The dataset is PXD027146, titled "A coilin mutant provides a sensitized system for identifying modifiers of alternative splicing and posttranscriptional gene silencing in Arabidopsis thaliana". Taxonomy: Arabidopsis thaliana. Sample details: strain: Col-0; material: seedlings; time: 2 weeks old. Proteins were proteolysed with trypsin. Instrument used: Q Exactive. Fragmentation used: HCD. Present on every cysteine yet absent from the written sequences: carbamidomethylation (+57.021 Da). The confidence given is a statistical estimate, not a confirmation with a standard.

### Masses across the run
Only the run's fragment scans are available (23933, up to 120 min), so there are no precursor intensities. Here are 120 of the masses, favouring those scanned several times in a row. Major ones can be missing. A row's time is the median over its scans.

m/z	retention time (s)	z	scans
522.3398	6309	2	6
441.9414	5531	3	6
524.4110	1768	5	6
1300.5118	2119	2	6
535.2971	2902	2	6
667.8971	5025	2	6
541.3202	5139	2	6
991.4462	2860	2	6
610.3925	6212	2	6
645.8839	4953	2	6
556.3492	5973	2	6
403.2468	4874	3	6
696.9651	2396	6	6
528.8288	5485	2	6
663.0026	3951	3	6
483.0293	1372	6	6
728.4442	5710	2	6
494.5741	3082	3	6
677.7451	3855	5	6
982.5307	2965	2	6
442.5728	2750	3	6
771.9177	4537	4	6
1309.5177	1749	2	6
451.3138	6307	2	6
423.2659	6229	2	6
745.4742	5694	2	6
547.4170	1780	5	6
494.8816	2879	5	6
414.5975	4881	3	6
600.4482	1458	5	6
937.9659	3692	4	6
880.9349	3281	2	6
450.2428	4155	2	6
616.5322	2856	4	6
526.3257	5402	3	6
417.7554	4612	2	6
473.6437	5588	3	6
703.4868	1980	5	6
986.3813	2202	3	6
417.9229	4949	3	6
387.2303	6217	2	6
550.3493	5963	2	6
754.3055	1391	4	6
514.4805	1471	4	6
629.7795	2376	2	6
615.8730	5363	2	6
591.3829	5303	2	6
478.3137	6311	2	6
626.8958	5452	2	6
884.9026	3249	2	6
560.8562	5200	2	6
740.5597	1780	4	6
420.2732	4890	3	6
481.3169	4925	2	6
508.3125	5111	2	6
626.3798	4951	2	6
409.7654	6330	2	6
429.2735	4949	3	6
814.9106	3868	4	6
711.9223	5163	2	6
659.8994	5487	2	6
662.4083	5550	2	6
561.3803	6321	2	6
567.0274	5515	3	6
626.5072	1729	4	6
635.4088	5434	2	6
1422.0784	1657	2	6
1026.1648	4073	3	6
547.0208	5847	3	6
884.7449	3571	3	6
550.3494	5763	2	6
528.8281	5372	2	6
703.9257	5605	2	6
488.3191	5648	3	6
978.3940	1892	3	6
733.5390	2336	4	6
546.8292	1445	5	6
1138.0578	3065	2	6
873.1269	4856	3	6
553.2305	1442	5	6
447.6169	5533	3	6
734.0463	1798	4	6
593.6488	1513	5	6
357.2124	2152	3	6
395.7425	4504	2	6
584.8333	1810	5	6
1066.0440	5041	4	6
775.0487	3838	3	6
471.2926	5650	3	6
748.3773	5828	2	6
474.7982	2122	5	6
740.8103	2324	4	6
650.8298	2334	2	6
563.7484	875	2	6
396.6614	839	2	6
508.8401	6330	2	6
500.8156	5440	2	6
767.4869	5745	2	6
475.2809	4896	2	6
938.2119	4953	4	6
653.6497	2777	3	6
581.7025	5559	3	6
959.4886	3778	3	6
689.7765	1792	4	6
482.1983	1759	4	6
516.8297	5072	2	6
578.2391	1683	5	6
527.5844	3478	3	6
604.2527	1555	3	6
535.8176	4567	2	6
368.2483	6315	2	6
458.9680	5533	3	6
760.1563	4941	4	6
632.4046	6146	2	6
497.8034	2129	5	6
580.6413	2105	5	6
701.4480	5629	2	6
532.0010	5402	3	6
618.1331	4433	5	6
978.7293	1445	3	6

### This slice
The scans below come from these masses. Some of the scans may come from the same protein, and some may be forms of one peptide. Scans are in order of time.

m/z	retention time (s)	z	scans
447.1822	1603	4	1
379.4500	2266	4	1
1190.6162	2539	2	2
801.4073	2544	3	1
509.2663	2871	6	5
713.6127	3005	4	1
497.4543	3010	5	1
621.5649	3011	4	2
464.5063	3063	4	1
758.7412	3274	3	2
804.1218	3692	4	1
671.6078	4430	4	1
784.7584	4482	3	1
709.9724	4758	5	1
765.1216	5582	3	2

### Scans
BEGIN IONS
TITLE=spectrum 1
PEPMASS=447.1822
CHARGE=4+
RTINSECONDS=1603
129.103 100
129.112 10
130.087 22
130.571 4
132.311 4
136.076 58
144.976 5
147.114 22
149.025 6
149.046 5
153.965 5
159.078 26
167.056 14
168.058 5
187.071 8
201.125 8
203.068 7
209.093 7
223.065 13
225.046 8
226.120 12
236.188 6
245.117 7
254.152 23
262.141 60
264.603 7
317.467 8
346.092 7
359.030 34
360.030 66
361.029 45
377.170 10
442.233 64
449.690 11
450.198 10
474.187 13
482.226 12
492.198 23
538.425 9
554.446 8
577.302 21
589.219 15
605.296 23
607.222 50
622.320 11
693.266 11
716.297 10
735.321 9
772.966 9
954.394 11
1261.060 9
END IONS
Candidates, best first: no peptide assigned

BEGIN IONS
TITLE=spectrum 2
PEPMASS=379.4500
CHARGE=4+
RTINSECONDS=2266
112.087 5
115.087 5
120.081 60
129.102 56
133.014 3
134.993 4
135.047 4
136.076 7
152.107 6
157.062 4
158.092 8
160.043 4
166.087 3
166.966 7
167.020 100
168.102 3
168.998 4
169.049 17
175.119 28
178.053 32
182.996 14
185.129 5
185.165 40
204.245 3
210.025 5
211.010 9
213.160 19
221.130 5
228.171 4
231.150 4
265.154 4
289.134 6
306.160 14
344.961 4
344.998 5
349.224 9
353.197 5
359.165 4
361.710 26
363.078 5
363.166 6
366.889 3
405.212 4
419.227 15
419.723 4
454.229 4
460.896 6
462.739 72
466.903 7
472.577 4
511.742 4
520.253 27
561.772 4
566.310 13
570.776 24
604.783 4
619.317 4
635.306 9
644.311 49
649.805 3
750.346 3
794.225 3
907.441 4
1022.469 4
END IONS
Candidates, best first:
#1 VKFTDSDRFIMR [0.99]
Identified fragments: 112.087: imm. R-NH3, 120.081: imm. F, 158.092: y1-NH3, 175.119: y1, 228.171: b2, 289.134: y2-NH3, 306.160: y2, 353.197: y5-NH3++, 359.165: internal SDR, 361.710: y5++, 419.227: y6++, 454.229: y7-NH3++, 462.739: y7++, 472.577: y11+++, 511.742: y8-NH3++, 520.253: y8++, 561.772: y9-H2O++, 566.310: y4, 570.776: y9++, 635.306: y10-H2O++, 644.311: y10++, 907.441: y7-NH3, 1022.469: y8-NH3

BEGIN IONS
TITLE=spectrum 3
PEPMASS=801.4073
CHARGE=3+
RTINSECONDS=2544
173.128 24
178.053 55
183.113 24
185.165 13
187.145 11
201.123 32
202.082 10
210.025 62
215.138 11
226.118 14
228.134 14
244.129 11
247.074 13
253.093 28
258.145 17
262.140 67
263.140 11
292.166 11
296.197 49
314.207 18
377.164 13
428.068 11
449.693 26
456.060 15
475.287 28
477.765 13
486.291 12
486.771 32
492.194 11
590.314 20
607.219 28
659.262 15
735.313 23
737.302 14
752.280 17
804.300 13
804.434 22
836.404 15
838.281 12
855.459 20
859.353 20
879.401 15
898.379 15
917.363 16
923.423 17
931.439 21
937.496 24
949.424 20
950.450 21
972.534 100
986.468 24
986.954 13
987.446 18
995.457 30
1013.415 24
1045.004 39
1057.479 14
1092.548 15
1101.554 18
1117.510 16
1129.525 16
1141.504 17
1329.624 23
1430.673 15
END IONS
Candidates, best first:
#1 VTIVQSSTVYNDTPATIDKAEK plus a sodium ion in place of a proton (+21.982 Da), site not determined [0.20]
#2 VTIVQSSTVYNDTPATLDKAEK with a sodium ion in place of a proton (+21.982 Da) (unlocalised) [0.20]
These differ only by I and L, which have the same mass.
Identified fragments under the best match: 173.128: a2, 183.113: b2-H2O, 187.145: internal TI-CO, 201.123: b2, 215.138: internal TI, 228.134: internal VQ, 244.129: internal DK, 258.145: y2-H2O, 263.140: internal VY, 296.197: b3-H2O, 314.207: b3, 475.287: y4, 477.765: y9-H2O++, 486.771: y9++, 590.314: y5, 804.434: y7, 879.401: y16-NH3++, 931.439: y17++, 972.534: y9, 986.468: y18-H2O++, 986.954: y18-NH3++, 1045.004: y19++, 1092.548: y20-H2O++, 1101.554: y20++, 1329.624: b12, 1430.673: b13

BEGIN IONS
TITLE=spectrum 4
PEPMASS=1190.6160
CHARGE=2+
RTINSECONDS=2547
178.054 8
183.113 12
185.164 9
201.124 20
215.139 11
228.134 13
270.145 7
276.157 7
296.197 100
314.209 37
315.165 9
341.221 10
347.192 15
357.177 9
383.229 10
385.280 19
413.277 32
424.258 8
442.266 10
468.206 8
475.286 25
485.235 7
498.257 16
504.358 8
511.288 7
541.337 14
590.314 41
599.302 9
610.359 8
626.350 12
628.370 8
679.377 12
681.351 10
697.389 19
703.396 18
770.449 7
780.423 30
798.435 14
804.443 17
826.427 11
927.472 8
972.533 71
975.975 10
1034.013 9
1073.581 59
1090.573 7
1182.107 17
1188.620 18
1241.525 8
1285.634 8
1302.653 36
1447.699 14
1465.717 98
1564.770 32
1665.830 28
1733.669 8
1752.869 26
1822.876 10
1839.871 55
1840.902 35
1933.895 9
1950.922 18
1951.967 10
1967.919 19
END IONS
Candidates, best first:
#1 VTIVQSSTVYNDTPATIDKAEK [0.50]
#2 VTIVQSSTVYNDTPATLDKAEK [0.50]
These differ only by I and L, which have the same mass.
Identified fragments under the best match: 183.113: b2-H2O, 201.124: b2, 215.139: internal TI, 228.134: internal VQ, 270.145: internal TPA, 276.157: y2, 296.197: b3-H2O, 314.209: b3, 315.165: internal VQS, 341.221: internal IVQ, 347.192: y3, 383.229: internal PATI, 385.280: a4, 413.277: b4, 442.266: internal TIVQ, 475.286: y4, 498.257: internal PATID, 541.337: b5, 590.314: y5, 610.359: b6-H2O, 626.350: internal PATIDK, 628.370: b6, 697.389: b7-H2O, 703.396: y6, 798.435: b8-H2O, 804.443: y7, 972.533: y9, 975.975: y18-NH3++, 1034.013: y19++, 1073.581: y10, 1090.573: y20++, 1182.107: prec-NH3++, 1188.620: y11, 1285.634: y12-NH3, 1302.653: y12, 1447.699: y13-H2O, 1465.717: y13, 1564.770: y14, 1665.830: y15, 1752.869: y16, 1822.876: y17-NH3, 1839.871: y17, 1950.922: y18-NH3, 1967.919: y18

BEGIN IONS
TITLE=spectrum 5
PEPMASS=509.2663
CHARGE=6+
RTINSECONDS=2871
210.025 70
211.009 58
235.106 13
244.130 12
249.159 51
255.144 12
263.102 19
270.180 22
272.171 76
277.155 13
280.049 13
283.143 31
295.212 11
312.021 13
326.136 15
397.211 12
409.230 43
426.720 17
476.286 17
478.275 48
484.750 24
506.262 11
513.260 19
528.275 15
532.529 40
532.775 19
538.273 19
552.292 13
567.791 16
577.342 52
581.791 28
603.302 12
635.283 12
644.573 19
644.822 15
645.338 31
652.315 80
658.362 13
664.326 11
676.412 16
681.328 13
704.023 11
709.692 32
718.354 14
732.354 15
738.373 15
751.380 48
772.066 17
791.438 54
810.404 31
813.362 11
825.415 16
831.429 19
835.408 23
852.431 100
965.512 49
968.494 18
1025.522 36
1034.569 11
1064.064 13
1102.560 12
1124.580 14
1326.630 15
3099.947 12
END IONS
Candidates, best first:
#1 AKLYFDSVGHYSRPDVLHLTVNEHPR [0.90]
Identified fragments: 244.130: internal SVG, 255.144: y2-NH3, 272.171: y2, 295.212: b3-H2O, 409.230: y3, 426.720: y7++, 476.286: b4, 506.262: prec-H2O^6, 538.273: y4, 635.283: y5-NH3, 652.315: y5, 709.692: y18+++, 738.373: b6, 751.380: y6, 825.415: b7, 835.408: y7-NH3, 852.431: y7, 965.512: y8, 1102.560: y9

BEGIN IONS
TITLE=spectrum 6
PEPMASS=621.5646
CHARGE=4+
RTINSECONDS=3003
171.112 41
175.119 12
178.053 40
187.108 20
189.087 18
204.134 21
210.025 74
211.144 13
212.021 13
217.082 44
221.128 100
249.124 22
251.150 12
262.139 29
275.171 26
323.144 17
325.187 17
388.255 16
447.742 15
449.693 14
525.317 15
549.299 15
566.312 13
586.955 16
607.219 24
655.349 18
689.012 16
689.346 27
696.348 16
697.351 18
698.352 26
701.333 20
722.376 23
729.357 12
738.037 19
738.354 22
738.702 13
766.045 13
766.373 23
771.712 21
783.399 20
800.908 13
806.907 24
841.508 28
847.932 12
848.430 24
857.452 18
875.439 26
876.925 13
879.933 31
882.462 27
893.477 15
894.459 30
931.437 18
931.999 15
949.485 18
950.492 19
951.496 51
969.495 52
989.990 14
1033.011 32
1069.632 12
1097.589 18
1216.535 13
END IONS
Candidates, best first:
#1 AVTFSDLHTEEGVKSVEEHLAGK [0.99]
Identified fragments: 171.112: b2, 187.108: y2-NH3, 204.134: y2, 275.171: y3, 388.255: y4, 525.317: y5, 549.299: y10++, 689.012: y19+++, 689.346: y19+++ isotope, 738.037: y20+++, 766.373: y7-NH3, 771.712: y21+++, 783.399: y7, 806.907: y15++, 875.439: y16++, 882.462: y8, 951.496: y9-H2O, 969.495: y9, 1033.011: y19++, 1097.589: y10

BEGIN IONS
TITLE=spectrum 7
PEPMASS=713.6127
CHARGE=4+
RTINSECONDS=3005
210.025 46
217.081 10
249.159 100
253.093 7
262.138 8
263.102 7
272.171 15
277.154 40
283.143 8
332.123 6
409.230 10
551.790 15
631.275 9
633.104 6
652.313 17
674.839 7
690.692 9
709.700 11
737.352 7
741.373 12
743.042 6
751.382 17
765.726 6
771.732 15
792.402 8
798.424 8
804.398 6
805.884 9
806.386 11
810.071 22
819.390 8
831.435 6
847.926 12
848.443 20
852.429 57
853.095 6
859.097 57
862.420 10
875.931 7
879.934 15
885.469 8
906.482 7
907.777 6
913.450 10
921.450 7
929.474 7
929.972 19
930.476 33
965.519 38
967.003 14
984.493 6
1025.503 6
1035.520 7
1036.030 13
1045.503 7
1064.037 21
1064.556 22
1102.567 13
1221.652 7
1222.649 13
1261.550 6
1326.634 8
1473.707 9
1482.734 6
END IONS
Relative to scan 5, this peptide measures about 199.13 Da lighter. Shared peaks include scan 5's y2, y3, y5, y6, y7, y8, y9 and y18+++. Moved by the same mass: that scan's b4 to 277.154 (b2 here).
Candidates, best first:
#1 LYFDSVGHYSRPDVLHLTVNEHPR [0.99]
Identified fragments: 249.159: a2, 263.102: internal FD, 272.171: y2, 277.154: b2, 409.230: y3, 551.790: y9++, 652.313: y5, 690.692: y17+++, 709.700: y18+++, 751.382: y6, 771.732: y20+++, 810.071: y21+++, 852.429: y7, 859.097: y22+++, 885.469: y15++, 913.450: y23+++, 965.519: y8, 967.003: y16++, 1035.520: y17++, 1036.030: y17++ isotope, 1064.037: y18++, 1102.567: y9

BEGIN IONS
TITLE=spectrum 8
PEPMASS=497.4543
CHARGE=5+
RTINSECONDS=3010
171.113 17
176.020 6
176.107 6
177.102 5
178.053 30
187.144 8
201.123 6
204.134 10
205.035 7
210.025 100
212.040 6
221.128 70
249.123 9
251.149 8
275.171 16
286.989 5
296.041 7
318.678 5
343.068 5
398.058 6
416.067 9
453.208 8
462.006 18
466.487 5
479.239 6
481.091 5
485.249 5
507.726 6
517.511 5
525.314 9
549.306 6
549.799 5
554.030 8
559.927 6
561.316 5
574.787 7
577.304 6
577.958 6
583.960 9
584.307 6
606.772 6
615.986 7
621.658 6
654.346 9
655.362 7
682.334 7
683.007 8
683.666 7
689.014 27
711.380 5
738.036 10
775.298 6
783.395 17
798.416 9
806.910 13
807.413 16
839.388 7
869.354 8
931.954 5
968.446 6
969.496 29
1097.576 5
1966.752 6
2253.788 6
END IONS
The same neutral mass as scan 6, at another charge and at about the same time. The peaks in common include scan 6's y5, y7, y9, y10, y10++, y15++, y19+++ and y20+++.
Candidates, best first:
#1 AVTFSDLHTEEGVKSVEEHLAGK [0.99]
Identified fragments: 171.113: b2, 204.134: y2, 275.171: y3, 318.678: y6-H2O++, 453.208: internal SDLH, 485.249: y9++, 525.314: y5, 549.306: y10++, 583.960: y16+++, 606.772: b11-H2O++, 621.658: y17+++, 654.346: y6, 689.014: y19+++, 738.036: y20+++, 783.395: y7, 806.910: y15++, 807.413: y15++ isotope, 969.496: y9, 1097.576: y10

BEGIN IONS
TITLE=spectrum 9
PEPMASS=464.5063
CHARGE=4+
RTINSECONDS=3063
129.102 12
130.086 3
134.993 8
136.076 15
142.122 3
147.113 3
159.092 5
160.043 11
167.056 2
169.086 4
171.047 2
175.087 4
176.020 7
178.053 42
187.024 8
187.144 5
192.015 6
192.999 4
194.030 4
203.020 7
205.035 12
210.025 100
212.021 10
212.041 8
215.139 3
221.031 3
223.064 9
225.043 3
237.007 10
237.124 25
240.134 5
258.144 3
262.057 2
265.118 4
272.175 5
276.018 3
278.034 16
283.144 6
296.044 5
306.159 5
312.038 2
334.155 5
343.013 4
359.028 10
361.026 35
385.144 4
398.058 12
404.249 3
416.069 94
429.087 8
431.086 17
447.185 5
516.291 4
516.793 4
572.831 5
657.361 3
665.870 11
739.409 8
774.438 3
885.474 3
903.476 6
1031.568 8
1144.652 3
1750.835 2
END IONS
Candidates, best first:
#1 ITYFWIKEQIEKEK [0.90]
Identified fragments: 129.102: y1-H2O, 130.086: y1-NH3, 136.076: imm. Y, 147.113: y1, 159.092: imm. W, 187.144: a2, 215.139: b2, 258.144: y2-H2O, 404.249: y3, 516.291: y8++, 516.793: y8++ isotope, 572.831: y9++, 657.361: y10-NH3++, 665.870: y10++, 739.409: y11++, 774.438: y6, 885.474: y7-H2O, 903.476: y7, 1031.568: y8, 1144.652: y9

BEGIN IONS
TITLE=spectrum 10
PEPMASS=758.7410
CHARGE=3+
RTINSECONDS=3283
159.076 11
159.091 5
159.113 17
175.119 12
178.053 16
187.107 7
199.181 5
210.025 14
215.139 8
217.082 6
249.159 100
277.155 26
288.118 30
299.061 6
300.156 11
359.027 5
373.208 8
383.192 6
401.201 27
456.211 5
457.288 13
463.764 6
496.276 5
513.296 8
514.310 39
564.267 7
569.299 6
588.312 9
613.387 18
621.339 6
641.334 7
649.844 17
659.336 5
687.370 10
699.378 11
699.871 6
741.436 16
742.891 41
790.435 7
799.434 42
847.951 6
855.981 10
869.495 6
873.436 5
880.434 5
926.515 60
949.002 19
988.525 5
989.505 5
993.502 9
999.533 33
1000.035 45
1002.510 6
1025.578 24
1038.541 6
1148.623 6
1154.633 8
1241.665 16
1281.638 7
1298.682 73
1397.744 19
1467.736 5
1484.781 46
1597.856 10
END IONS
Candidates, best first:
#1 YLTGEIISVGSEVGQQVGPGKR [0.99]
Identified fragments: 159.076: internal TG, 159.113: internal SV-CO, 175.119: y1, 187.107: internal SV, 215.139: internal LT, 217.082: internal SE, 249.159: a2, 277.155: b2, 288.118: internal TGE, 300.156: internal GEI, 401.201: internal LTGE, 457.288: y4, 463.764: y9++, 513.296: y10++, 514.310: y5, 564.267: b5, 569.299: y11-NH3++, 621.339: y12++, 641.334: y13-NH3++, 649.844: y13++, 659.336: b6-H2O, 699.378: y14++, 741.436: y7, 742.891: y15++, 790.435: b7, 799.434: y16++, 855.981: y17++, 869.495: y8, 926.515: y9, 949.002: y19++, 999.533: y20++, 1000.035: y20++ isotope, 1025.578: y10, 1154.633: y11, 1241.665: y12, 1298.682: y13, 1397.744: y14, 1484.781: y15, 1597.856: y16

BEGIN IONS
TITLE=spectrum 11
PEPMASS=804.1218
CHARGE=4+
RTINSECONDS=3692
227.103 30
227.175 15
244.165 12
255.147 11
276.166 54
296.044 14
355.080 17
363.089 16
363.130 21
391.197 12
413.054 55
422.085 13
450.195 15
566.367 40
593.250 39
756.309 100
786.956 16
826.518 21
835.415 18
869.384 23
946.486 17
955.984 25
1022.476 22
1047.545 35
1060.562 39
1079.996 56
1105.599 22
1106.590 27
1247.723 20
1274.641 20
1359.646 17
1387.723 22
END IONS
Candidates, best first:
#1 GMGTNLFDKPSHPNSPTVYDWLYSDDTR [0.90]
Identified fragments: 276.166: y2, 391.197: y3, 593.250: y5, 756.309: y6, 869.384: y7, 1022.476: b19++, 1079.996: b20++

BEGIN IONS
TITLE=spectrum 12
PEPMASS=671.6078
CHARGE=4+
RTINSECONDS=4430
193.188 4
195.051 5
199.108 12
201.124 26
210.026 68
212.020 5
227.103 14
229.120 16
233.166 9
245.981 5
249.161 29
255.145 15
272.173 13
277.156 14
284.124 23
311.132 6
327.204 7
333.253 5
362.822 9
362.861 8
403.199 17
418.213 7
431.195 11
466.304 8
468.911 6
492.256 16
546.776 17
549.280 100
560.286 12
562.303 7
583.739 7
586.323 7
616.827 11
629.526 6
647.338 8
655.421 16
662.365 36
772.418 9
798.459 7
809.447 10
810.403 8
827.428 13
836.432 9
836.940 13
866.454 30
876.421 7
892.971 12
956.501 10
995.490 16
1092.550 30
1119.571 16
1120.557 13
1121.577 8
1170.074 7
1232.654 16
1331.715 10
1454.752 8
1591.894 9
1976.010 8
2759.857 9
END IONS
Candidates, best first:
#1 YIVEAASKGAELVLFPEGFIGGYPR [0.99]
Identified fragments: 199.108: internal PE-CO, 201.124: internal VE-CO, 227.103: internal PE, 229.120: internal VE, 249.161: a2, 255.145: y2-NH3, 272.173: y2, 277.156: b2, 284.124: internal PEG, 418.213: y3-NH3, 431.195: internal FPEG, 492.256: y4, 546.776: y10++, 549.280: y5, 560.286: b11++, 616.827: b12++, 647.338: b6, 662.365: y6, 866.454: y8, 995.490: y9, 1092.550: y10, 1119.571: b11, 1232.654: b12, 1331.715: b13, 1591.894: b15

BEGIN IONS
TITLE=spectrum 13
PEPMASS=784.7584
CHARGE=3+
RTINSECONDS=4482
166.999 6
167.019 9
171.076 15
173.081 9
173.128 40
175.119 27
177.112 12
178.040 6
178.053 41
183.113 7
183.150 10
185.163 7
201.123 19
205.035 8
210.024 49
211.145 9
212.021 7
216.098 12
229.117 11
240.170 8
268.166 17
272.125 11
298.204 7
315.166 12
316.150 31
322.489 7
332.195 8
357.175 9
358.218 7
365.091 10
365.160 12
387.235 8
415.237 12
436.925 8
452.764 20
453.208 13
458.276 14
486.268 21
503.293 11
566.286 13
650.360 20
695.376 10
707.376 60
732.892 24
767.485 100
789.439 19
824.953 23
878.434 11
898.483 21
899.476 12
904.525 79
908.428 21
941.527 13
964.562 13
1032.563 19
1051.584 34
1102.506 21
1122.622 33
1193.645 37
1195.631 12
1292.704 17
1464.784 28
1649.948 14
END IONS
Candidates, best first:
#1 TSTPGIFAIGDVAAFPLKIYDR [0.99]
Identified fragments: 171.076: b2-H2O, 175.119: y1, 268.166: internal PGI, 272.125: b3-H2O, 332.195: internal IFA, 357.175: internal AIGD, 452.764: y7++, 453.208: y3, 486.268: internal PGIFA, 566.286: y4, 695.376: y12-H2O++, 732.892: y13++, 789.439: y14++, 824.953: y15++, 898.483: y16++, 904.525: y7, 941.527: b19-H2O++, 1051.584: y8, 1122.622: y9, 1193.645: y10, 1292.704: y11, 1464.784: y13

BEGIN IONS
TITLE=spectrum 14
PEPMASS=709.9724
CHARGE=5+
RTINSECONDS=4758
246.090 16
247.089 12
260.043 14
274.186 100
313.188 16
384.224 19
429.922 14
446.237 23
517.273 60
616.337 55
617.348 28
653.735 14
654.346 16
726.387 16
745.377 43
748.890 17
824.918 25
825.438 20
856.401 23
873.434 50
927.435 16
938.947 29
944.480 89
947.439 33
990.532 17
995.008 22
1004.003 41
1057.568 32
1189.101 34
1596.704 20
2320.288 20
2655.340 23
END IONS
Candidates, best first:
#1 NMSVIAHVDHGKSTLTDSLVAAAGIIAQEVAGDVR [0.90]
Identified fragments: 246.090: b2, 274.186: y2, 313.188: internal IAQ, 446.237: y4, 517.273: y5, 616.337: y6, 745.377: y7, 856.401: y8-NH3, 873.434: y8, 927.435: y9-NH3, 938.947: b18-NH3++, 944.480: y9, 995.008: b19-H2O++, 1004.003: b19++, 1057.568: y10

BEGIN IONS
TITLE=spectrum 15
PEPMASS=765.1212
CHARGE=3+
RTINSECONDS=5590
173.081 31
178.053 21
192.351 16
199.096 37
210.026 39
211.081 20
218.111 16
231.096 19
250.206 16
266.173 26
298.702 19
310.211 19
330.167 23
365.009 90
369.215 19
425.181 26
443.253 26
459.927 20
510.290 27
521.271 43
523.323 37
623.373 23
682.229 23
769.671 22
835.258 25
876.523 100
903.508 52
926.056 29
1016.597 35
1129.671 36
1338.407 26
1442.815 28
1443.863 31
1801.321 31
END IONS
Candidates, best first:
#1 VTELVPLVAEILIKEFGAVPR [0.90]
Identified fragments: 310.211: internal LVP, 330.167: b3, 443.253: b4, 510.290: internal PLVAE, 623.373: internal PLVAEI, 876.523: y16++, 903.508: y8, 926.056: y17++, 1016.597: y9, 1129.671: y10, 1442.815: y13

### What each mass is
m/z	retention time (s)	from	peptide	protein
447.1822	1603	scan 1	unknown	-
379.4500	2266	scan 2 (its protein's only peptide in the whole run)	VKFTDSDRFIMR	RPS28C (rests on one peptide)
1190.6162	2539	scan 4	VTIVQSSTVYNDTPATIDKAEK (I or L uncertain)	NIT1 (or a close relative)
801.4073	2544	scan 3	VTIVQSSTVYNDTPATIDKAEK plus a sodium ion in place of a proton (+21.982 Da), site not determined (only a guess)	NIT1 (or a close relative), if the peptide is right
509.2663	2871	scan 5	AKLYFDSVGHYSRPDVLHLTVNEHPR	NIT1
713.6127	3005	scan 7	LYFDSVGHYSRPDVLHLTVNEHPR	NIT1
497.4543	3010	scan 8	AVTFSDLHTEEGVKSVEEHLAGK	At5g19510
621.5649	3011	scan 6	AVTFSDLHTEEGVKSVEEHLAGK	At5g19510
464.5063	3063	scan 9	ITYFWIKEQIEKEK	At5g28840
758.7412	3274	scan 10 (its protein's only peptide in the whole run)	YLTGEIISVGSEVGQQVGPGKR	CPN10-2 (rests on one peptide)
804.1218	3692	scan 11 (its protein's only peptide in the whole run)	GMGTNLFDKPSHPNSPTVYDWLYSDDTR	DRMH1 (rests on one peptide)
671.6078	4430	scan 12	YIVEAASKGAELVLFPEGFIGGYPR	NIT1
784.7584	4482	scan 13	TSTPGIFAIGDVAAFPLKIYDR	MDAR5
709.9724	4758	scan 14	NMSVIAHVDHGKSTLTDSLVAAAGIIAQEVAGDVR	LOS1
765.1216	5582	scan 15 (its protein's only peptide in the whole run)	VTELVPLVAEILIKEFGAVPR	NIR1 (rests on one peptide)

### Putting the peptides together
- Scans 4, 5, 7 and 12: 4 peptides of Nitrilase 1 (NIT1, P32961). These scans cover residues 27-73 and 303-328 of its 346 residues. 1 of the peptides could also come from a close relative. Scan 3 may belong here too.